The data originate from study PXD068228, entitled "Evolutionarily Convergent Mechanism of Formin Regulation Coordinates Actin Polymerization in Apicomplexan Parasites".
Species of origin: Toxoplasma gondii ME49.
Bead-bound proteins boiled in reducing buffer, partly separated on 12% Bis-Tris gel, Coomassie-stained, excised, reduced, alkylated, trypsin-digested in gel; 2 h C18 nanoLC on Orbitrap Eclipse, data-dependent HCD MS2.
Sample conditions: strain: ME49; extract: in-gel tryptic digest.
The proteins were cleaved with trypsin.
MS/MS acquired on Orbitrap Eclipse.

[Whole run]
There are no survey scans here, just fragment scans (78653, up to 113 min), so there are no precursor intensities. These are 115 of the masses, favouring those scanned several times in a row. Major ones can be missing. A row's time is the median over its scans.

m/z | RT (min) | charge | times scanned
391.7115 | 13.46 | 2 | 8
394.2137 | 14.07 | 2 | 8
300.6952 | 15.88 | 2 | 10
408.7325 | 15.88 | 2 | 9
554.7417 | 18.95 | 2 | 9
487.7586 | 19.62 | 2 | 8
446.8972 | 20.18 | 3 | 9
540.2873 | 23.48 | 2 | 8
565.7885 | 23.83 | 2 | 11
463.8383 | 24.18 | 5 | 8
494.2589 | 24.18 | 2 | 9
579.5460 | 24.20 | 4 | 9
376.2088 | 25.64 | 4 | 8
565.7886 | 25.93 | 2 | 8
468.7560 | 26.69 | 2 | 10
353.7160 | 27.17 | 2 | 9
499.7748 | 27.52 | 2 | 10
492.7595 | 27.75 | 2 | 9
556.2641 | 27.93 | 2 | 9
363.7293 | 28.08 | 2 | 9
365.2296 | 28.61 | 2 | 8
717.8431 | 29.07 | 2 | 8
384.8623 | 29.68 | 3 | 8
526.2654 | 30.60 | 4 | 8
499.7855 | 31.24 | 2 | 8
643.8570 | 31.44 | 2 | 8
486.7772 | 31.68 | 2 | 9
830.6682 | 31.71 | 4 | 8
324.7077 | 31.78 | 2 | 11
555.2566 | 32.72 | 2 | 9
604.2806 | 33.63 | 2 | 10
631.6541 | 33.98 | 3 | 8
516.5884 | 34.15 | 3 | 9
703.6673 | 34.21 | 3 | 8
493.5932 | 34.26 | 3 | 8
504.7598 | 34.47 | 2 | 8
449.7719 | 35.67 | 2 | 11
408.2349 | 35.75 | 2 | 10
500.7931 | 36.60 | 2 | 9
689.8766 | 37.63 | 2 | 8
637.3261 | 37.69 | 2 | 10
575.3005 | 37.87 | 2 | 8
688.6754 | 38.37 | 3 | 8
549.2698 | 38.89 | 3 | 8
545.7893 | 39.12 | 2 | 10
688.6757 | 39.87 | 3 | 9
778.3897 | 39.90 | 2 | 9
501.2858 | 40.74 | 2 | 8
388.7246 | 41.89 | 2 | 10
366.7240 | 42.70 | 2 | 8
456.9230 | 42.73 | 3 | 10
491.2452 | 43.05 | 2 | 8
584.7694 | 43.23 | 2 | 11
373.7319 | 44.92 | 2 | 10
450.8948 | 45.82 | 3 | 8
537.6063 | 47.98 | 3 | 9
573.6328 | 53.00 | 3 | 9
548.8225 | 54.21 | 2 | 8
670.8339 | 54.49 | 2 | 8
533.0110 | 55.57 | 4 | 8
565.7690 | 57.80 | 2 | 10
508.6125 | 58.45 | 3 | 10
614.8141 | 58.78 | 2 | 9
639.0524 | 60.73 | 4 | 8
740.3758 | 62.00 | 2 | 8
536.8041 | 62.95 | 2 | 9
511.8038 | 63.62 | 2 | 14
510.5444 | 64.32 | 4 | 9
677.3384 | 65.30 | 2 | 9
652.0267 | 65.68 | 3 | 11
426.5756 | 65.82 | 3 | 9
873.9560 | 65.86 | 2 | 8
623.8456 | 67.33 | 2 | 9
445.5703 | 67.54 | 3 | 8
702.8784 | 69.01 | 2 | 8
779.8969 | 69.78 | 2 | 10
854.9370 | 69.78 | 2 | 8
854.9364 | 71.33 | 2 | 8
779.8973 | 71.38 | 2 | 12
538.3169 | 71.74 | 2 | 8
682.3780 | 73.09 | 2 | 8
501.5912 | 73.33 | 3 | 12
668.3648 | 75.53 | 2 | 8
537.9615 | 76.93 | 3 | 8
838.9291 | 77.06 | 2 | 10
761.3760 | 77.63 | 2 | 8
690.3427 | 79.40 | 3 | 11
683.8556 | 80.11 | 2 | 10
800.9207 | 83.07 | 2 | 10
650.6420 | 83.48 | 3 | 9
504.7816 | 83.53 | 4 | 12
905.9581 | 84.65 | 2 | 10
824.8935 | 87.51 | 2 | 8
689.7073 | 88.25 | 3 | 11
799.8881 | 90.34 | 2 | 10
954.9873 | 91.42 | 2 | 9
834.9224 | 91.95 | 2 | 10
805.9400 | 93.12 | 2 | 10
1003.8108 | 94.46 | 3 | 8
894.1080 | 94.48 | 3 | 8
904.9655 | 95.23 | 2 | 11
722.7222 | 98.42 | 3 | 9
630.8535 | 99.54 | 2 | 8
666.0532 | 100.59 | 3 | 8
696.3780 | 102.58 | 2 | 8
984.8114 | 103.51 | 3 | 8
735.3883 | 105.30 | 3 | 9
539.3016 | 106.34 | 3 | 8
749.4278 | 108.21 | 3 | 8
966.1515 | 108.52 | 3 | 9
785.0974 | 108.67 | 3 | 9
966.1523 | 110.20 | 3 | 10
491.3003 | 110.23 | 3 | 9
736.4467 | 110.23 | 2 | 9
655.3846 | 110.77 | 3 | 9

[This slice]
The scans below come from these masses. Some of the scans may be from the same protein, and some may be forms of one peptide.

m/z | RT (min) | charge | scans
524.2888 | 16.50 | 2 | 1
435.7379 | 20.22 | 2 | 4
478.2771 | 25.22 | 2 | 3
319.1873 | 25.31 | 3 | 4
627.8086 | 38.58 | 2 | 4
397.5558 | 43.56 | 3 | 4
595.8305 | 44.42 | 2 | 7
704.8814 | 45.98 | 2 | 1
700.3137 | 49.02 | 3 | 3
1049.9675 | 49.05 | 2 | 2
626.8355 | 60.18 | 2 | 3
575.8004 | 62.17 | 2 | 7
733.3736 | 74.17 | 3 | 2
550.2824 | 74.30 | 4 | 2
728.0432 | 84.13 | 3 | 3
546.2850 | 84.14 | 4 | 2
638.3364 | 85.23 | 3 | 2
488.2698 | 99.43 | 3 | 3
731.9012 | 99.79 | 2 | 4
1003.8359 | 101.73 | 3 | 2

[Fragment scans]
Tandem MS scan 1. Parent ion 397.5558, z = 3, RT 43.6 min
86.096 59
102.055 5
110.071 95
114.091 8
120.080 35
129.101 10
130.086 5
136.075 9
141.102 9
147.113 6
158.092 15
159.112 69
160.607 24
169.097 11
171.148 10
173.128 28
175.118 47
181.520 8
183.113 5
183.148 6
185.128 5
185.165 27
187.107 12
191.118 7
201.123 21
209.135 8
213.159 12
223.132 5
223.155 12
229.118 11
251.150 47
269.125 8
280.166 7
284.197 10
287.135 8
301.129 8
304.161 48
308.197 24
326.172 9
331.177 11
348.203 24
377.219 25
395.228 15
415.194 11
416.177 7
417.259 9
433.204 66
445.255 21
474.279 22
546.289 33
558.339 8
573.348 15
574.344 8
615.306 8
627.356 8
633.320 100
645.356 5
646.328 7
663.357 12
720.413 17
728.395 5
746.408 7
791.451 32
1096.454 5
Putative peptide: HLPPLSIEER, probability 99%
From: Serine aminopeptidase S33 domain-containing protein (TGME49_286580, S8F5C0)
Peak labels: y5+ at 633.320, immonium H at 110.071, y3+ at 433.204, immonium L/I at 86.096, y2+ at 304.161, b2+ at 251.150, y1+ at 175.118, y4+ at 546.289, internal LS-CO at 173.128, b3+ at 348.203, internal LPP at 308.197, b4+ at 445.255, internal LS at 201.123, internal PPLS at 395.228, y1-NH3+ at 158.092, a2+ at 223.155, y3-H2O+ at 415.194, a4+ at 417.259, y2-NH3+ at 287.135, b6-H2O+ at 627.356, b5+ at 558.339, y5-H2O+ at 615.306, y6+ at 746.408, y3-NH3+ at 416.177, immonium E at 102.055, internal LS-H2O at 183.113, b4++ at 223.132, y6-H2O+ at 728.395

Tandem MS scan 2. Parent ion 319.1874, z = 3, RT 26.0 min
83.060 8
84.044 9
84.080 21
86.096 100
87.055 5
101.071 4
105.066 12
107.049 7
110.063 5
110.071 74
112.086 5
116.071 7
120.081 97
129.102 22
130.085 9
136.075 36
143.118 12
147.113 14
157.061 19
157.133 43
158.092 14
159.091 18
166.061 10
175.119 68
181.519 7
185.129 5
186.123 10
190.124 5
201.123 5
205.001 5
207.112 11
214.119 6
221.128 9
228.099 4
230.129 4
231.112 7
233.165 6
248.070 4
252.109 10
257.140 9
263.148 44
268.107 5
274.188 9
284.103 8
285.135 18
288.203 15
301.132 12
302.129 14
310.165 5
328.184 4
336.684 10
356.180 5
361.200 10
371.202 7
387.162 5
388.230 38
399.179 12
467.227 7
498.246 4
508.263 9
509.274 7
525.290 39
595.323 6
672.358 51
Putative peptide: VAIFHNVR, probability 99%
From: Serine aminopeptidase S33 domain-containing protein (TGME49_286580, S8F5C0)
Peak labels: immonium L/I at 86.096, immonium F at 120.081, immonium H at 110.071, y1+ at 175.119, y5+ at 672.358, y4++ at 263.148, internal AI-CO at 157.133, y4+ at 525.290, y3+ at 388.230, internal FH at 285.135, y1-NH3+ at 158.092, internal FHN at 399.179, a2+ at 143.118, y5++ at 336.684, internal HN at 252.109, internal NV-CO at 186.123, y2+ at 274.188, internal FH-CO at 257.140, y4-NH3+ at 508.263, y3-NH3+ at 371.202, internal NV at 214.119, immonium R-NH3 at 112.086, immonium N at 87.055, internal AI at 185.129, internal FHNV at 498.246

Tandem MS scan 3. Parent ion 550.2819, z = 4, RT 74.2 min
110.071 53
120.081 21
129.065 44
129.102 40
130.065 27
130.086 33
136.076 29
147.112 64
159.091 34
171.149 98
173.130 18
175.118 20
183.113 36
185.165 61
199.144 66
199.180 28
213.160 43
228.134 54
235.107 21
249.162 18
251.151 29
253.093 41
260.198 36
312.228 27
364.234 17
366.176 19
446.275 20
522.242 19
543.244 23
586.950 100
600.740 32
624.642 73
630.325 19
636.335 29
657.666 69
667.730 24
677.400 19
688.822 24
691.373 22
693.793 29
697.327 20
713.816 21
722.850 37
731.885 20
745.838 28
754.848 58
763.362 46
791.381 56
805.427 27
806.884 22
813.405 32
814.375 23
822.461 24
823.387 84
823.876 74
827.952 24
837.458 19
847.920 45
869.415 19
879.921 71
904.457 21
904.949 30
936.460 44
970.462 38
Putative peptide: GAVVLLHDQGTHTM[Oxidation]FEWLK, probability 99%
From: Serine aminopeptidase S33 domain-containing protein (TGME49_286580, S8F5C0)
Peak labels: y14+++ at 586.950, internal VV-CO at 171.149, y13++ at 823.387, y15+++ at 624.642, y14++ at 879.921, y16+++ at 657.666, internal VV at 199.144, y1+ at 147.112, internal VL-CO at 185.165, y12++ at 754.848, y13-CH4SO++ at 791.381, b3+ at 228.134, immonium H at 110.071, y14-CH4SO++ at 847.920, b2+ at 129.065, y15++ at 936.460, internal VL at 213.160, internal HD at 253.093, y1-H2O+ at 129.102, y7+ at 970.462, y12-CH4SO++ at 722.850, y2+ at 260.198, immonium W at 159.091, y1-NH3+ at 130.086, internal LH at 251.151, y12-H2O++ at 745.838, y6-CH4SO+ at 805.427, internal VVL at 312.228, y11-NH3++ at 688.822, y13-H2O++ at 814.375, y15-CH4SO++ at 904.457, immonium F at 120.081, y3+ at 446.275, y11++ at 697.327, internal LHD at 366.176, y6+ at 869.415, internal LLH at 364.234

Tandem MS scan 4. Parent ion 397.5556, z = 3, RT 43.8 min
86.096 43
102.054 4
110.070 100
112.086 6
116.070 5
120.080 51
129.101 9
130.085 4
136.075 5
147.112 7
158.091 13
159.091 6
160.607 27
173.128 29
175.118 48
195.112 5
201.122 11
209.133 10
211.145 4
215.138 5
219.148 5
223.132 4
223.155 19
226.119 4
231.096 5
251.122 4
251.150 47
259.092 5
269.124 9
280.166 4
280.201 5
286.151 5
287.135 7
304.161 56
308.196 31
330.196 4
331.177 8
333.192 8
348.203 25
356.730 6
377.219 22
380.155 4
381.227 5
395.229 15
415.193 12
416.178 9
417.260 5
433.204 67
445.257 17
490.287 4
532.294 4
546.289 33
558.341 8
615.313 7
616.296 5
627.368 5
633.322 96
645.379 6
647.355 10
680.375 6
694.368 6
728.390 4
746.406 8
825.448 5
The same precursor as scan 1 and at about the same time. Shared peaks include that scan's b4++, b5+, y1+, y2+, y3+, y4+, y5+ and y6+.
Putative peptide: HLPPLSIEER, probability 99%
From: Serine aminopeptidase S33 domain-containing protein (TGME49_286580, S8F5C0)
Peak labels: immonium H at 110.070, y5+ at 633.322, y3+ at 433.204, y2+ at 304.161, y1+ at 175.118, b2+ at 251.150, immonium L/I at 86.096, y4+ at 546.289, internal LPP at 308.196, internal LS-CO at 173.128, b3+ at 348.203, a2+ at 223.155, b4+ at 445.257, internal PPLS at 395.229, y1-NH3+ at 158.091, y3-H2O+ at 415.193, internal LS at 201.122, y3-NH3+ at 416.178, y6+ at 746.406, b5+ at 558.341, y2-NH3+ at 287.135, y5-H2O+ at 615.313, immonium R-NH3 at 112.086, b6+ at 645.379, internal PP at 195.112, internal EE at 259.092, y5-NH3+ at 616.296, y2-H2O+ at 286.151, a4+ at 417.260, internal EE-CO at 231.096, y7-H2O+ at 825.448, b6-H2O+ at 627.368, immonium E at 102.054, y6-H2O+ at 728.390, b4++ at 223.132, b3-H2O+ at 330.196, internal LP at 211.145

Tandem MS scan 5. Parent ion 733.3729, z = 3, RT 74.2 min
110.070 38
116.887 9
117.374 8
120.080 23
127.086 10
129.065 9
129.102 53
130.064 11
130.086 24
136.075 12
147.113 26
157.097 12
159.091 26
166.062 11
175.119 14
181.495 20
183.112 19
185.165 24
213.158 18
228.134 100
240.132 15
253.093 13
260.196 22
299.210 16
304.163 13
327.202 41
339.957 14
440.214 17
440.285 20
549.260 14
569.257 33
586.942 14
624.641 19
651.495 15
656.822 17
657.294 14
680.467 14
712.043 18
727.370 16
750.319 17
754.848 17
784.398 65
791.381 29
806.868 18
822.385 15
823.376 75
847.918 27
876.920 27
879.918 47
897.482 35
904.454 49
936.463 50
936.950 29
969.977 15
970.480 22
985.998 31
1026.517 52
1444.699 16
Same neutral mass as scan 3, at another charge and at about the same time. Recurring here: that scan's b3+, y1+, y2+, y7+, y12++, y13++, y14++ and y15++.
Putative peptide: GAVVLLHDQGTHTM[Oxidation]FEWLK, probability 99%
From: Serine aminopeptidase S33 domain-containing protein (TGME49_286580, S8F5C0)
Peak labels: b3+ at 228.134, y13++ at 823.376, y1-H2O+ at 129.102, b18++ at 1026.517, y15++ at 936.463, y15-CH4SO++ at 904.454, y14++ at 879.918, b4+ at 327.202, immonium H at 110.070, y16++ at 985.998, y13-CH4SO++ at 791.381, b16++ at 876.920, y14-CH4SO++ at 847.918, y1+ at 147.113, immonium W at 159.091, internal VL-CO at 185.165, y1-NH3+ at 130.086, immonium F at 120.080, y2+ at 260.196, y7+ at 970.480, b5+ at 440.285, internal VL at 213.158, parent-CH4SO+++ at 712.043, y12++ at 754.848, a4+ at 299.210, parent-H2O+++ at 727.370, b17++ at 969.977, internal HD at 253.093, b2+ at 129.065

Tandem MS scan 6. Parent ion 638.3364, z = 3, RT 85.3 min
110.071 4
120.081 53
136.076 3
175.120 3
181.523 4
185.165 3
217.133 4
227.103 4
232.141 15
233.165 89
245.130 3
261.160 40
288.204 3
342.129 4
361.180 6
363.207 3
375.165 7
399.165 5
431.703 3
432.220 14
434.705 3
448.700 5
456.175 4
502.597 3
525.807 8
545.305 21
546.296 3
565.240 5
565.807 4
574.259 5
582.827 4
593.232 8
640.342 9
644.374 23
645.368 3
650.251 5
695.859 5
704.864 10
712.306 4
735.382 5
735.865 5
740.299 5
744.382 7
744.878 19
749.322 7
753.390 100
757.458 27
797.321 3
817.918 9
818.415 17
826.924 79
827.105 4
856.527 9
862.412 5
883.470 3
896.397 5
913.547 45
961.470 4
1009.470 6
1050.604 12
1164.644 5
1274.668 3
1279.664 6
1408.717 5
Putative peptide: FIFPEDNHGVIVLAEGR, probability 99%
From: Adenosylhomocysteinase (TGME49_225050, S8F0L4)
Peak labels: y14++ at 753.390, a2+ at 233.165, y15++ at 826.924, immonium F at 120.081, y9+ at 913.547, b2+ at 261.160, y7+ at 757.458, y6+ at 644.374, y5+ at 545.305, y14-NH3++ at 744.878, y15-NH3++ at 818.415, y2+ at 232.141, y4+ at 432.220, y10+ at 1050.604, y13++ at 704.864, y12++ at 640.342, y8+ at 856.527, y15-H2O++ at 817.918, internal PEDNH at 593.232, y10++ at 525.807, y14-H2O++ at 744.382, y3+ at 361.180, y11+ at 1164.644, internal PEDNHG at 650.251, y13-H2O++ at 695.859, y13+ at 1408.717, internal PED at 342.129, y11++ at 582.827, internal PEDN at 456.175, immonium H at 110.071, internal PE at 227.103, internal FP-CO at 217.133, y14+++ at 502.597, internal FP at 245.130, y16++ at 883.470, y1+ at 175.120

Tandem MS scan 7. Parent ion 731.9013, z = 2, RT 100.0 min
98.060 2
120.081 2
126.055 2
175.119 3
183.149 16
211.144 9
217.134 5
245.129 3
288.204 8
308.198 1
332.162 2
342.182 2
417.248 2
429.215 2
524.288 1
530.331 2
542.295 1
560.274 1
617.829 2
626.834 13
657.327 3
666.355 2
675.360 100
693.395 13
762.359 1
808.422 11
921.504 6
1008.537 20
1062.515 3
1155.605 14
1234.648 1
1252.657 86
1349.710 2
Putative peptide: LPPFSIDYIELR, probability 99%
From: Serine aminopeptidase S33 domain-containing protein (TGME49_286580, S8F5C0)
Peak labels: y11++ at 675.360, y10+ at 1252.657, y8+ at 1008.537, a2+ at 183.149, y9+ at 1155.605, y5+ at 693.395, y10++ at 626.834, y6+ at 808.422, b2+ at 211.144, y2+ at 288.204, y7+ at 921.504, internal PF-CO at 217.134, internal PF at 245.129, internal PPFSID at 657.327, y1+ at 175.119, immonium F at 120.081, y11-H2O++ at 666.355, internal PFS at 332.162, y3+ at 417.248, y10-H2O++ at 617.829, internal PPF at 342.182, y11+ at 1349.710, y4+ at 530.331, internal PPFS at 429.215, y10-H2O+ at 1234.648, internal PFSID at 560.274, b5+ at 542.295, b3+ at 308.198, b5-H2O+ at 524.288

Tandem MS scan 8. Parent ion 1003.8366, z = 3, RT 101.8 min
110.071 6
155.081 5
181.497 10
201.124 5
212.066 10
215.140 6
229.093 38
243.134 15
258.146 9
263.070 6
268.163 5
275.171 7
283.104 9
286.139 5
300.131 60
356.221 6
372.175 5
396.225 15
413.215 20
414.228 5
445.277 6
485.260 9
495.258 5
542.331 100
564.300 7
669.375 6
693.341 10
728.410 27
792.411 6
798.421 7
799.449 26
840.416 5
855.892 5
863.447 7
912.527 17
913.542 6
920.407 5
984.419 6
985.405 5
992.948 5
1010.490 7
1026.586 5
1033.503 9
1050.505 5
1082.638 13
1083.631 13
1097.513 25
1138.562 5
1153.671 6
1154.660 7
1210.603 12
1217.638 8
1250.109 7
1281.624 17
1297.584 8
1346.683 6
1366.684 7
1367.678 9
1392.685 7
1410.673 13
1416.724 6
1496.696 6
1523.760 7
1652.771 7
Putative peptide: NNAIVGNIGHFDNEVDM[Oxidation]AGLLAWPGIQK, probability 90%
From: Adenosylhomocysteinase (TGME49_225050, S8F0L4)
Peak labels: y5+ at 542.331, b3+ at 300.131, b2+ at 229.093, y6+ at 728.410, y7+ at 799.449, b21-NH3++ at 1097.513, b4+ at 413.215, y8+ at 912.527, internal PGIQ at 396.225, y10+ at 1082.638, b2-NH3+ at 212.066, y2-NH3+ at 258.146, b3-NH3+ at 283.104, y2+ at 275.171, y18++ at 1010.490, y25-H2O++ at 1346.683, y4+ at 445.277, internal DM[Oxidation] at 263.070, y11+ at 1153.671, immonium H at 110.071, b19++ at 992.948, internal PG at 155.081, b5-NH3+ at 495.258, b17-NH3++ at 920.407

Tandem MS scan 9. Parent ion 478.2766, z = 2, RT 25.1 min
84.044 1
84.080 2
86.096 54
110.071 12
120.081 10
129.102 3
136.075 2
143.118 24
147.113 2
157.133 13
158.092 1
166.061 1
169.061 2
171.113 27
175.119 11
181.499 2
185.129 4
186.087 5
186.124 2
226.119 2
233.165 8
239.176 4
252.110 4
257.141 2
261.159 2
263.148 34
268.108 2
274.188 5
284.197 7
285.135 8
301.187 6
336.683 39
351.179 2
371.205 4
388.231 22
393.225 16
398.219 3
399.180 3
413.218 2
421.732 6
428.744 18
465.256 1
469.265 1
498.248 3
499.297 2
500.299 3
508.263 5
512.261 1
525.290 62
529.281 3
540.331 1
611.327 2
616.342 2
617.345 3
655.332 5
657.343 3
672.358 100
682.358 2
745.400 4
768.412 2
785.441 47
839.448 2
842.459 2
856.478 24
Same neutral mass as scan 2, in a different charge state. The peaks in common include that scan's y1+, y2+, y3+, y4+, y4++, y5+ and y5++.
Putative peptide: VAIFHNVR, probability 99%
From: Serine aminopeptidase S33 domain-containing protein (TGME49_286580, S8F5C0)
Peak labels: y5+ at 672.358, y4+ at 525.290, immonium L/I at 86.096, y6+ at 785.441, y5++ at 336.683, y4++ at 263.148, b2+ at 171.113, y7+ at 856.478, a2+ at 143.118, y3+ at 388.231, y7++ at 428.744, y6++ at 393.225, internal AI-CO at 157.133, immonium H at 110.071, y1+ at 175.119, immonium F at 120.081, internal FH at 285.135, internal IF-CO at 233.165, b3+ at 284.197, y4-NH3+ at 508.263, y2+ at 274.188, y5-NH3+ at 655.332, y3-NH3+ at 371.205, internal AI at 185.129, internal HN at 252.110, internal FHN at 399.180, internal FHNV at 498.248, internal IFH at 398.219, y6-NH3+ at 768.412, internal FH-CO at 257.141, internal IF at 261.159, y7-NH3+ at 839.448, internal HNV at 351.179, y1-NH3+ at 158.092, internal IFHN at 512.261

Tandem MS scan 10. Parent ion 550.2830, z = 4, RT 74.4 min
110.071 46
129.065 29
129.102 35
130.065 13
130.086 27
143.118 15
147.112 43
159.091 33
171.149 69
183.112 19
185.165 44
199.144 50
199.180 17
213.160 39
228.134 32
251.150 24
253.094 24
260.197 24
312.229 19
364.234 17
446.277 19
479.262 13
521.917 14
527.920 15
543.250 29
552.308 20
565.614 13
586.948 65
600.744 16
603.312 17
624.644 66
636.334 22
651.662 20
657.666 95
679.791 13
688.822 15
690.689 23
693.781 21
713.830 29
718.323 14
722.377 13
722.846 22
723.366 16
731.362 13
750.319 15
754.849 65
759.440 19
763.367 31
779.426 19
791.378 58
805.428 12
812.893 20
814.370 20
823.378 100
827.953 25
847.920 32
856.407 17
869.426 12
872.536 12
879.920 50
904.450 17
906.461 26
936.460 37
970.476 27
Same precursor as scan 3 and at about the same time. The peaks in common include that scan's y7+, y12++, y13++, y14++, y14+++, y15++, y15+++ and y16+++.
Putative peptide: GAVVLLHDQGTHTM[Oxidation]FEWLK, probability 99%
From: Serine aminopeptidase S33 domain-containing protein (TGME49_286580, S8F5C0)
Peak labels: y13++ at 823.378, y16+++ at 657.666, internal VV-CO at 171.149, y15+++ at 624.644, y14+++ at 586.948, y12++ at 754.849, y13-CH4SO++ at 791.378, internal VV at 199.144, y14++ at 879.920, immonium H at 110.071, internal VL-CO at 185.165, y1+ at 147.112, internal VL at 213.160, y15++ at 936.460, y1-H2O+ at 129.102, immonium W at 159.091, b3+ at 228.134, y14-CH4SO++ at 847.920, b2+ at 129.065, y1-NH3+ at 130.086, y7+ at 970.476, internal LH at 251.150, y2+ at 260.197, internal HD at 253.094, y17+++ at 690.689, y12-CH4SO++ at 722.846, y13-H2O++ at 814.370, y3+ at 446.277, internal VVL at 312.229, internal LLH at 364.234, y11-NH3++ at 688.822, internal LLHD at 479.262, y6+ at 869.426, y6-CH4SO+ at 805.428

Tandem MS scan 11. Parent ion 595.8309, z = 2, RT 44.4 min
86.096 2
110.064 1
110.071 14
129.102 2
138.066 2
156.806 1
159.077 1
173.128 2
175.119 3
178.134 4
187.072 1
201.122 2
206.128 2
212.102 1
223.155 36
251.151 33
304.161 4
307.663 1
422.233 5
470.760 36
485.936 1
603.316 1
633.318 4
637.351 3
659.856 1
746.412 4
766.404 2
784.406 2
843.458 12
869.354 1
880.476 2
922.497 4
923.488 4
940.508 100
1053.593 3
The same neutral mass as scan 1, in a different charge state. Shared peaks include that scan's b2+, y1+, y2+ and y5+.
Putative peptide: HLPPLSIEER, probability 99%
From: Serine aminopeptidase S33 domain-containing protein (TGME49_286580, S8F5C0)
Peak labels: y8+ at 940.508, y8++ at 470.760, a2+ at 223.155, b2+ at 251.151, immonium H at 110.071, y7+ at 843.458, y7++ at 422.233, y8-NH3+ at 923.488, y8-H2O+ at 922.497, y5+ at 633.318, y2+ at 304.161, y9+ at 1053.593, y1+ at 175.119, immonium L/I at 86.096, internal LS at 201.122, internal LS-CO at 173.128

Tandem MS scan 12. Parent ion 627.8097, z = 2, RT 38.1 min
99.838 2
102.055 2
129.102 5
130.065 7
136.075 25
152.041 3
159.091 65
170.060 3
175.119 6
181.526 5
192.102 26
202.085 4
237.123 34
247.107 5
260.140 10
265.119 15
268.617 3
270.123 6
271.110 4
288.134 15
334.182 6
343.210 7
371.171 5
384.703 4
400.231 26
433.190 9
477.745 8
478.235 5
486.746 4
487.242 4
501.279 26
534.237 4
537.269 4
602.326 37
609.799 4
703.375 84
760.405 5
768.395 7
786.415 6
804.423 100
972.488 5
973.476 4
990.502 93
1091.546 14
Putative peptide: YTWTTTTGPAR, probability 99%
From: Serine aminopeptidase S33 domain-containing protein (TGME49_286580, S8F5C0)
Peak labels: y8+ at 804.423, y9+ at 990.502, y7+ at 703.375, immonium W at 159.091, y6+ at 602.326, a2+ at 237.123, y5+ at 501.279, y4+ at 400.231, immonium Y at 136.075, internal TW at 288.134, b2+ at 265.119, y10+ at 1091.546, internal TW-CO at 260.140, b3-H2O+ at 433.190, y3+ at 343.210, internal TW-H2O at 270.123, y1+ at 175.119, y8-H2O+ at 786.415, b2-H2O+ at 247.107, y9-H2O+ at 972.488, y9-NH3++ at 487.242, y9-NH3+ at 973.476, b4-H2O+ at 534.237, y10-H2O++ at 537.269, y9-H2O++ at 486.746

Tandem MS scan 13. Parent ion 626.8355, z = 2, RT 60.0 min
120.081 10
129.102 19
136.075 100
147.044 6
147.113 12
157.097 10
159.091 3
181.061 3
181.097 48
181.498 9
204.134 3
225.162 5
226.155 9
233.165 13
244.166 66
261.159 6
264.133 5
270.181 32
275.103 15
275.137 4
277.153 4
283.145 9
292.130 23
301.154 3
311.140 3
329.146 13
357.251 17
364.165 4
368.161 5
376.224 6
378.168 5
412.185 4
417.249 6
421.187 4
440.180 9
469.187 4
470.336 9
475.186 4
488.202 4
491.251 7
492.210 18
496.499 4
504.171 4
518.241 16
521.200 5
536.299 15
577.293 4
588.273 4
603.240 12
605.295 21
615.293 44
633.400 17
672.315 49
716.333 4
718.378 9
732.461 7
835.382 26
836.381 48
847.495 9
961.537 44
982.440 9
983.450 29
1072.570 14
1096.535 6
Putative peptide: YQNDVYLLPK, probability 99%
From: Adenosylhomocysteinase (TGME49_225050, S8F0L4)
Peak labels: immonium Y at 136.075, y2+ at 244.166, y8+ at 961.537, b2+ at 292.130, y1-H2O+ at 129.102, internal NDVY at 492.210, y5+ at 633.400, y3+ at 357.251, y9-H2O++ at 536.299, b2-NH3+ at 275.103, y9-NH3+ at 1072.570, internal NDV at 329.146, b5-NH3+ at 603.240, y1+ at 147.113, y2-H2O+ at 226.155, y4+ at 470.336, y7+ at 847.495, y6+ at 732.461, internal DVYL at 491.251, internal VYL at 376.224, internal DVY at 378.168, a2+ at 264.133, b4+ at 521.200, b4-NH3+ at 504.171
Probable second peptide in the scan: GVLFYGPPGC[Carbamidomethyl]GK/2 at m/z 626.31, with b2+ at 157.097, y2+ at 204.134, b3+ at 270.181, y3+ at 364.165, b4+ at 417.249, y4+ at 421.187, y5+ at 518.241, y6+ at 615.293, y7+ at 672.315, y8+ at 835.382

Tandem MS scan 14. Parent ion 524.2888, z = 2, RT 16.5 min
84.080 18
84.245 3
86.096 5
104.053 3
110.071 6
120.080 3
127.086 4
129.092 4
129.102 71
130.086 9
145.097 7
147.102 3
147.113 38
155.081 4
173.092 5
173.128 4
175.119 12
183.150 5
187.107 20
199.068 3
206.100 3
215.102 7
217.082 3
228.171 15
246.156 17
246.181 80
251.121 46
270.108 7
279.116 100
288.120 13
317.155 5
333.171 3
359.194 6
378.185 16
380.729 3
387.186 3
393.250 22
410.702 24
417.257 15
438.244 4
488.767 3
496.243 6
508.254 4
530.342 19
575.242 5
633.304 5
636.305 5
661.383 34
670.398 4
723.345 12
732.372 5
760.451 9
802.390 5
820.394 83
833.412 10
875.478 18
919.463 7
Putative peptide: ATDVMLGGKR, probability 90%
From: Adenosylhomocysteinase (TGME49_225050, S8F0L4)
Peak labels: y6+ at 661.383, y5+ at 530.342, y8+ at 875.478, immonium K-NH3 at 84.080, y4+ at 417.257, b3+ at 288.120, y1+ at 175.119, y7+ at 760.451, b3-H2O+ at 270.108, a2+ at 145.097, a4+ at 359.194, immonium L/I at 86.096, b2+ at 173.092, b2-H2O+ at 155.081, y8++ at 438.244, b4+ at 387.186, y9++ at 488.767, immonium M at 104.053, y7++ at 380.729

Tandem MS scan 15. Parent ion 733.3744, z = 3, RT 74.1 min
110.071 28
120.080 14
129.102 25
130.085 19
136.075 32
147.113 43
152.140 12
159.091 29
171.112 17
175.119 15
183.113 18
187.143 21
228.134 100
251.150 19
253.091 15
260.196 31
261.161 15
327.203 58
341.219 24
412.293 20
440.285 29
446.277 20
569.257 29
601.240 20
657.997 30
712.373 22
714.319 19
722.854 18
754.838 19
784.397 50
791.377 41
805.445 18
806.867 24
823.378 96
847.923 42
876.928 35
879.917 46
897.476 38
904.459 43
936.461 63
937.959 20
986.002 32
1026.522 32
The same neutral mass as scan 10, in a different charge state and at about the same time. The peaks in common include that scan's b3+, y1+, y2+, y3+, y12++, y13++, y14++ and y15++.
Putative peptide: GAVVLLHDQGTHTM[Oxidation]FEWLK, probability 99%
From: Serine aminopeptidase S33 domain-containing protein (TGME49_286580, S8F5C0)
Peak labels: b3+ at 228.134, y13++ at 823.378, y15++ at 936.461, b4+ at 327.203, y14++ at 879.917, y1+ at 147.113, y15-CH4SO++ at 904.459, y14-CH4SO++ at 847.923, y13-CH4SO++ at 791.377, b16++ at 876.928, y16++ at 986.002, b18++ at 1026.522, y2+ at 260.196, immonium W at 159.091, b5+ at 440.285, immonium H at 110.071, y1-H2O+ at 129.102, y3+ at 446.277, a5+ at 412.293, y12++ at 754.838, y1-NH3+ at 130.085, internal LH at 251.150, b8+ at 805.445, internal AV at 171.112, internal HD at 253.091, immonium F at 120.080

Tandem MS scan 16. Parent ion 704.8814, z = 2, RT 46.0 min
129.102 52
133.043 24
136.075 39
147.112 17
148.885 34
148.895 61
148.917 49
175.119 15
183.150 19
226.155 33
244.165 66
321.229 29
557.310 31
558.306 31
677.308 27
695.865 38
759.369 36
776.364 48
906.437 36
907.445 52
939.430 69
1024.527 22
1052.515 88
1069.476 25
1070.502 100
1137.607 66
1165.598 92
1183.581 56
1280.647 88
Putative peptide: RYQNDVYLLPK, probability 99%
From: Adenosylhomocysteinase (TGME49_225050, S8F0L4)
Peak labels: b9+ at 1165.598, b8+ at 1052.515, b7+ at 939.430, y2+ at 244.165, a9+ at 1137.607, y1-H2O+ at 129.102, b6+ at 776.364, immonium Y at 136.075, y2-H2O+ at 226.155, y1+ at 147.112

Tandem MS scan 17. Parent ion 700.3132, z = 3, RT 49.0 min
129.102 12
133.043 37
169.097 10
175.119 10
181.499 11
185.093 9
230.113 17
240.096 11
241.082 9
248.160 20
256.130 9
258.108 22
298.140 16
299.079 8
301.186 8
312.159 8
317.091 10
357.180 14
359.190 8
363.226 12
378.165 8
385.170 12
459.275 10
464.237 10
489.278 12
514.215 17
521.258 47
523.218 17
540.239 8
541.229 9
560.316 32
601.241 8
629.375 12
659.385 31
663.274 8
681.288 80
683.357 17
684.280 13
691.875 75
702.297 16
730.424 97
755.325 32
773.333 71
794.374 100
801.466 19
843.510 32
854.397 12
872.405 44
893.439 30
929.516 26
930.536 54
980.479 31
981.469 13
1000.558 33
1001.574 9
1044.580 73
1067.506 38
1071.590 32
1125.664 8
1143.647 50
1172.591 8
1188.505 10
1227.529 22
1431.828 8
Putative peptide: SPAETDTAVC[Carbamidomethyl]SSVIC[Carbamidomethyl]GSETK, probability 99%
From: Serine aminopeptidase S33 domain-containing protein (TGME49_286580, S8F5C0)
Peak labels: y7+ at 794.374, y6+ at 681.288, b8+ at 773.333, y5+ at 521.258, b9+ at 872.405, y10+ at 1067.506, immonium C(cam) at 133.043, b8-H2O+ at 755.325, y9+ at 980.479, y8+ at 893.439, y11+ at 1227.529, y2+ at 248.160, internal PAETD at 514.215, internal PAE at 298.140, b7+ at 702.297, b7-H2O+ at 684.280, b4+ at 385.170, b9-H2O+ at 854.397, y1-H2O+ at 129.102, internal PA at 169.097, y4+ at 464.237, b3+ at 256.130, b2+ at 185.093, b6+ at 601.241, y6-H2O+ at 663.274, y3-H2O+ at 359.190
Probable second peptide in the scan: QEVNSIAVASNIR/2 at m/z 700.88, with y1+ at 175.119, b2+ at 258.108, b3+ at 357.180, y4+ at 489.278, y5+ at 560.316, y6+ at 659.385, y7+ at 730.424, y8+ at 843.510, y9+ at 930.536, y10+ at 1044.580, y11+ at 1143.647

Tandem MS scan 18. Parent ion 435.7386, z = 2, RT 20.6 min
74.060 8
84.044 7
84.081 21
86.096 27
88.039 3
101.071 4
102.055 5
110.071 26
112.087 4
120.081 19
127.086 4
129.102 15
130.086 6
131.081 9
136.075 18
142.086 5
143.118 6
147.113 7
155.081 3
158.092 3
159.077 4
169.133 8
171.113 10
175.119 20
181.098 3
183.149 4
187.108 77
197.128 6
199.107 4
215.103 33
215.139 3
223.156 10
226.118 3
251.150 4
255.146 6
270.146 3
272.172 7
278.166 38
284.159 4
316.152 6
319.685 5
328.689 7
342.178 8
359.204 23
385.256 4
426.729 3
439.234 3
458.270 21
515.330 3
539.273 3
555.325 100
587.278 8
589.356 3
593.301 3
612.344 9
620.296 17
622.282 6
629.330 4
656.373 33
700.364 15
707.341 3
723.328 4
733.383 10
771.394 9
Putative peptide: DVTPVSPR, probability 99%
From: Serine aminopeptidase S33 domain-containing protein (TGME49_286580, S8F5C0)
Peak labels: y5+ at 555.325, a2+ at 187.108, y5++ at 278.166, y6+ at 656.373, b2+ at 215.103, y3+ at 359.204, y4+ at 458.270, y1+ at 175.119, internal TP-CO at 171.113, internal PV-CO at 169.133, y3-NH3+ at 342.178, immonium T at 74.060, y2+ at 272.172, y6++ at 328.689, y2-NH3+ at 255.146, internal PV at 197.128, b3+ at 316.152, y6-H2O++ at 319.685, internal TP at 199.107, immonium R-NH3 at 112.087, internal PVS at 284.159, internal TP-H2O at 181.098, y1-NH3+ at 158.092, parent-H2O++ at 426.729, a1+ at 88.039

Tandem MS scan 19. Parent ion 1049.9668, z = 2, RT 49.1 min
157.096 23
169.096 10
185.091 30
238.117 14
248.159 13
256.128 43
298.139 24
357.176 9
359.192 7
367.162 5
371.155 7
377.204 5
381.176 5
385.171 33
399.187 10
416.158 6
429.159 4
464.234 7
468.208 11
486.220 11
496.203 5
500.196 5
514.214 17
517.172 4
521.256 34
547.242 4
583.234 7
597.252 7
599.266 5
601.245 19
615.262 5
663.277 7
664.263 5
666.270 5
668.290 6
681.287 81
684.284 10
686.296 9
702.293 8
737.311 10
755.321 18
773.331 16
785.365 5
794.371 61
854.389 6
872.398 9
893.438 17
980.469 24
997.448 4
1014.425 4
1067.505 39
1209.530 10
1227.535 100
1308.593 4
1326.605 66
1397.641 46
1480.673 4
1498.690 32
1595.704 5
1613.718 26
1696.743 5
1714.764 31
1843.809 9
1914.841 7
Same neutral mass as scan 17, in a different charge state and at about the same time. Shared peaks include that scan's y4+, y5+, y6+, y7+, y8+, y9+, y10+ and y11+.
Putative peptide: SPAETDTAVC[Carbamidomethyl]SSVIC[Carbamidomethyl]GSETK, probability 99%
From: Serine aminopeptidase S33 domain-containing protein (TGME49_286580, S8F5C0)
Peak labels: y11+ at 1227.535, y6+ at 681.287, y12+ at 1326.605, y7+ at 794.371, y13+ at 1397.641, b3+ at 256.128, y10+ at 1067.505, y5+ at 521.256, b4+ at 385.171, y14+ at 1498.690, y16+ at 1714.764, b2+ at 185.091, y15+ at 1613.718, internal PAE at 298.139, y9+ at 980.469, a2+ at 157.096, b6+ at 601.245, b8-H2O+ at 755.321, internal PAETD at 514.214, y8+ at 893.438, b8+ at 773.331, b3-H2O+ at 238.117, y2+ at 248.159, b5-H2O+ at 468.208, b5+ at 486.220, b7-H2O+ at 684.284, internal PAET at 399.187, internal PA at 169.096, y11-H2O+ at 1209.530, b9+ at 872.398, a4+ at 357.176, y17+ at 1843.809, b7+ at 702.293, y3-H2O+ at 359.192, b6-H2O+ at 583.234, y4+ at 464.234, y6-H2O+ at 663.277, y18+ at 1914.841, b9-H2O+ at 854.389, y16-H2O+ at 1696.743, internal PAETDT at 615.262, y3+ at 377.204, y15-H2O+ at 1595.704, b4-H2O+ at 367.162, y6-NH3+ at 664.263, b10-H2O+ at 1014.425, y19-H2O++ at 997.448, y14-H2O+ at 1480.673, y12-H2O+ at 1308.593

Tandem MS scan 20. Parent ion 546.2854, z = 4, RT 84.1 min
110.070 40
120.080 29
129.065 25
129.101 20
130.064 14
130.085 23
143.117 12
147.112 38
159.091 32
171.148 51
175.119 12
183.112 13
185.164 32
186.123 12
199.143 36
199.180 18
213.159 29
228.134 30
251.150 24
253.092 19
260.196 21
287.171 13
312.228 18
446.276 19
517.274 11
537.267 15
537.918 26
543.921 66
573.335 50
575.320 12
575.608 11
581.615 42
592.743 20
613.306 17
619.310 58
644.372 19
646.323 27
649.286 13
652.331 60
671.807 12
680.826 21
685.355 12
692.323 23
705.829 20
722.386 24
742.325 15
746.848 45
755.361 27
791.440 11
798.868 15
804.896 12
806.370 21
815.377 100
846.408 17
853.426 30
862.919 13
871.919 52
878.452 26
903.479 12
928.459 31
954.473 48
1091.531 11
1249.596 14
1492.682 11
Relative to scan 5, this peptide measures about 15.98 Da lighter. Recurring here: that scan's b2+, b3+, y1+ and y2+. Shifted by that mass, divided by the ion's charge: that scan's y7+ to 954.473, y12++ to 746.848, y13++ to 815.377, y14++ to 871.919, y15++ to 928.459.
Putative peptide: GAVVLLHDQGTHTMFEWLK, probability 99%
From: Serine aminopeptidase S33 domain-containing protein (TGME49_286580, S8F5C0)
Peak labels: y13++ at 815.377, y13+++ at 543.921, y16+++ at 652.331, y15+++ at 619.310, y14++ at 871.919, internal VV-CO at 171.148, y7+ at 954.473, y12++ at 746.848, y14+++ at 581.615, immonium H at 110.070, y1+ at 147.112, internal VV at 199.143, immonium W at 159.091, internal VL-CO at 185.164, y15++ at 928.459, b3+ at 228.134, y6+ at 853.426, immonium F at 120.080, internal VL at 213.159, b2+ at 129.065, y5+ at 722.386, internal LH at 251.150, y1-NH3+ at 130.085, y13-H2O++ at 806.370, y2+ at 260.196, y11-NH3++ at 680.826, y1-H2O+ at 129.101, y3+ at 446.276, internal HD at 253.092, internal VVL at 312.228, y8-H2O++ at 537.267, y10+ at 1249.596, y14-H2O++ at 862.919, y4+ at 575.320, y17+++ at 685.355, y8+ at 1091.531, y12+ at 1492.682

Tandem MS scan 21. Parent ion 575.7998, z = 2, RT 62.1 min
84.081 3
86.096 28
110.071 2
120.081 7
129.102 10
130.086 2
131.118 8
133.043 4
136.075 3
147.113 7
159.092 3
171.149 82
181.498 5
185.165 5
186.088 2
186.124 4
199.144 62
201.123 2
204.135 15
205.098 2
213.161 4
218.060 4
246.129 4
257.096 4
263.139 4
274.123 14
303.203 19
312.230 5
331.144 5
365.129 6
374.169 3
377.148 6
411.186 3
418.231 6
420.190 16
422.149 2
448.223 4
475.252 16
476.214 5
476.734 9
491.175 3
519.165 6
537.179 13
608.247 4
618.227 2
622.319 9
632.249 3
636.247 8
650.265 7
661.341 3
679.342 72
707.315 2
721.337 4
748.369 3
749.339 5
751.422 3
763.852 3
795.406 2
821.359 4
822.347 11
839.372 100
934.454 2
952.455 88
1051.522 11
Putative peptide: VVIC[Carbamidomethyl]GFGDVGK, probability 99%
From: Adenosylhomocysteinase (TGME49_225050, S8F0L4)
Peak labels: y8+ at 839.372, y9+ at 952.455, a2+ at 171.149, y7+ at 679.342, b2+ at 199.144, immonium L/I at 86.096, y3+ at 303.203, y5+ at 475.252, y8++ at 420.190, y2+ at 204.135, internal IC[Carbamidomethyl] at 274.123, y8-NH3+ at 822.347, y10+ at 1051.522, y1-H2O+ at 129.102, y6+ at 622.319, y9++ at 476.734, y1+ at 147.113, immonium F at 120.081, y4+ at 418.231, internal GFGD at 377.148, internal C[Carbamidomethyl]GF at 365.129, internal VI-CO at 185.165, b3+ at 312.230, internal IC[Carbamidomethyl]G at 331.144, internal IC[Carbamidomethyl]-CO at 246.129, y2-H2O+ at 186.124, internal VI at 213.161, y8-H2O+ at 821.359, internal C[Carbamidomethyl]G at 218.060, immonium C(cam) at 133.043, immonium K-NH3 at 84.081, y8-H2O++ at 411.186, internal C[Carbamidomethyl]GFG at 422.149, y9-H2O+ at 934.454, y1-NH3+ at 130.086, internal GF at 205.098

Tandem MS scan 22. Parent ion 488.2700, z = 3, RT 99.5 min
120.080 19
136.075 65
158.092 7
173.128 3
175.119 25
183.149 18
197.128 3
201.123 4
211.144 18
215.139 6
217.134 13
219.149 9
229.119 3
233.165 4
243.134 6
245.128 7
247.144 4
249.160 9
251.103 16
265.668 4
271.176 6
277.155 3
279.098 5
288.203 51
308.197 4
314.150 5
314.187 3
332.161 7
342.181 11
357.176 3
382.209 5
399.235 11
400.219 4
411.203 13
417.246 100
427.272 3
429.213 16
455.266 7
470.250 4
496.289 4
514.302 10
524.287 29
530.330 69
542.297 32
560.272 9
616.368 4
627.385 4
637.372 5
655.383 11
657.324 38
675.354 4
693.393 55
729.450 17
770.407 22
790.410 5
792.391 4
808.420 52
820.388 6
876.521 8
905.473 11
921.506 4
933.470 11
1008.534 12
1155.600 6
Same neutral mass as scan 7, in a different charge state. Recurring here: scan 7's y3+, y4+, y5+, y6+, y7+, y8+, y9+ and y11++.
Putative peptide: LPPFSIDYIELR, probability 99%
From: Serine aminopeptidase S33 domain-containing protein (TGME49_286580, S8F5C0)
Peak labels: y3+ at 417.246, y4+ at 530.330, immonium Y at 136.075, y5+ at 693.393, y6+ at 808.420, y2+ at 288.203, internal PPFSID at 657.324, b5+ at 542.297, b5-H2O+ at 524.287, y1+ at 175.119, b7+ at 770.407, immonium F at 120.080, b2+ at 211.144, a2+ at 183.149, internal DY-CO at 251.103, internal PPFS at 429.213, internal PF-CO at 217.134, y8+ at 1008.534, internal PPF at 342.181, y3-H2O+ at 399.235, b8+ at 933.470, a8+ at 905.473, b6+ at 655.383, a5+ at 514.302, internal PFSID at 560.272, internal YI-CO at 249.160, internal PF at 245.128, y1-NH3+ at 158.092, internal PFS at 332.161, b4+ at 455.266, y9+ at 1155.600, internal IE at 243.134, internal IE-CO at 215.139, y2-NH3+ at 271.176, internal PFS-H2O at 314.150, internal DY at 279.098, y6-H2O+ at 790.410, b6-H2O+ at 637.372, y3-NH3+ at 400.219, y7+ at 921.506, internal SI at 201.123, b3+ at 308.197, y4++ at 265.668, y11++ at 675.354, a6+ at 627.385, internal YI at 277.155, internal ID at 229.119, a4+ at 427.272, internal SI-CO at 173.128

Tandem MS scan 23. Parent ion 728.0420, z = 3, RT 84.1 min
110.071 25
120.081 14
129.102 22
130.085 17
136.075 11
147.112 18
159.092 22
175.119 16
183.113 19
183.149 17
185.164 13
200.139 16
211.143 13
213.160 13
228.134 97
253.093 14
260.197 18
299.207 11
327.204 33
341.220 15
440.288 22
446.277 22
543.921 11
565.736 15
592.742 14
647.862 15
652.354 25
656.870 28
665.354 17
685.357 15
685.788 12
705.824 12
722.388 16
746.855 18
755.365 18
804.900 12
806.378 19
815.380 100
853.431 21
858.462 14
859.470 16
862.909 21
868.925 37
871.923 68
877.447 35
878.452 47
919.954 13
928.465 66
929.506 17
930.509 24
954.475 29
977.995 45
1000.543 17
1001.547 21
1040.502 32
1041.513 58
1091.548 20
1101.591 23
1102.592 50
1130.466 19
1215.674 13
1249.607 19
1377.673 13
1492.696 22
Same neutral mass as scan 20, at another charge and at about the same time. Recurring here: scan 20's y8+, y10+, y12+, y12++, y13++, y14++, y15++ and y17+++.
Putative peptide: GAVVLLHDQGTHTMFEWLK, probability 99%
From: Serine aminopeptidase S33 domain-containing protein (TGME49_286580, S8F5C0)
Peak labels: y13++ at 815.380, b3+ at 228.134, y14++ at 871.923, y15++ at 928.465, y16++ at 977.995, b16++ at 868.925, b4+ at 327.204, y7+ at 954.475, immonium H at 110.071, b5+ at 440.288, y12+ at 1492.696, y3+ at 446.277, immonium W at 159.092, y1-H2O+ at 129.102, y6+ at 853.431, y14-H2O++ at 862.909, y8+ at 1091.548, y10+ at 1249.607, y13-H2O++ at 806.378, y1+ at 147.112, y12++ at 746.855, y2+ at 260.197, y1-NH3+ at 130.085, b13++ at 665.354, y5+ at 722.388, a3+ at 200.139, y17+++ at 685.357, immonium F at 120.081, internal HD at 253.093, y11+ at 1377.673, internal VL-CO at 185.164, internal VL at 213.160, y15-NH3++ at 919.954, a4+ at 299.207

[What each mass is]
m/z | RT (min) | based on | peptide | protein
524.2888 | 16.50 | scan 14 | ATDVMLGGKR | Adenosylhomocysteinase (S8F0L4)
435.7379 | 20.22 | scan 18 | DVTPVSPR | Serine aminopeptidase S33 domain-containing protein (S8F5C0)
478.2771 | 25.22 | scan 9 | VAIFHNVR | Serine aminopeptidase S33 domain-containing protein (S8F5C0)
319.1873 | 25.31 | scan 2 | VAIFHNVR | Serine aminopeptidase S33 domain-containing protein (S8F5C0)
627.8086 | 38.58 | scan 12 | YTWTTTTGPAR | Serine aminopeptidase S33 domain-containing protein (S8F5C0)
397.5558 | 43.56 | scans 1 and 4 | HLPPLSIEER | Serine aminopeptidase S33 domain-containing protein (S8F5C0)
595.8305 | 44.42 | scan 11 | HLPPLSIEER | Serine aminopeptidase S33 domain-containing protein (S8F5C0)
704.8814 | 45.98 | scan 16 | RYQNDVYLLPK | Adenosylhomocysteinase (S8F0L4)
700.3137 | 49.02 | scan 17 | SPAETDTAVC[Carbamidomethyl]SSVIC[Carbamidomethyl]GSETK | Serine aminopeptidase S33 domain-containing protein (S8F5C0)
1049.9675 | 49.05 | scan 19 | SPAETDTAVC[Carbamidomethyl]SSVIC[Carbamidomethyl]GSETK | Serine aminopeptidase S33 domain-containing protein (S8F5C0)
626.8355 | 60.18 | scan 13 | YQNDVYLLPK | Adenosylhomocysteinase (S8F0L4)
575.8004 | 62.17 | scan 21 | VVIC[Carbamidomethyl]GFGDVGK | Adenosylhomocysteinase (S8F0L4)
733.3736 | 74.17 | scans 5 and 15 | GAVVLLHDQGTHTM[Oxidation]FEWLK | Serine aminopeptidase S33 domain-containing protein (S8F5C0)
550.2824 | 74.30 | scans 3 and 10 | GAVVLLHDQGTHTM[Oxidation]FEWLK | Serine aminopeptidase S33 domain-containing protein (S8F5C0)
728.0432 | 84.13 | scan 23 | GAVVLLHDQGTHTMFEWLK | Serine aminopeptidase S33 domain-containing protein (S8F5C0)
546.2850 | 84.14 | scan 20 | GAVVLLHDQGTHTMFEWLK | Serine aminopeptidase S33 domain-containing protein (S8F5C0)
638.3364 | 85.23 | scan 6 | FIFPEDNHGVIVLAEGR | Adenosylhomocysteinase (S8F0L4)
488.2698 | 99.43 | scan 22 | LPPFSIDYIELR | Serine aminopeptidase S33 domain-containing protein (S8F5C0)
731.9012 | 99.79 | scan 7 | LPPFSIDYIELR | Serine aminopeptidase S33 domain-containing protein (S8F5C0)
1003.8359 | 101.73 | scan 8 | NNAIVGNIGHFDNEVDM[Oxidation]AGLLAWPGIQK | Adenosylhomocysteinase (S8F0L4)

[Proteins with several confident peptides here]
- Scans 1, 2, 3, 4, 5, 7, 9, 10, 11, 12, 15, 17, 18, 19, 20, 22 and 23: 7 peptides of Serine aminopeptidase S33 domain-containing protein (TGME49_286580, S8F5C0). These scans cover residues 6-33, 42-53, 57-64 and 71-110 of its 955 residues.
- Scans 6, 8, 13, 14, 16 and 21: 6 peptides of Adenosylhomocysteinase (TGME49_225050, S8F0L4). These scans cover residues 358-378, 444-471, 481-497 and 534-544 of its 588 residues.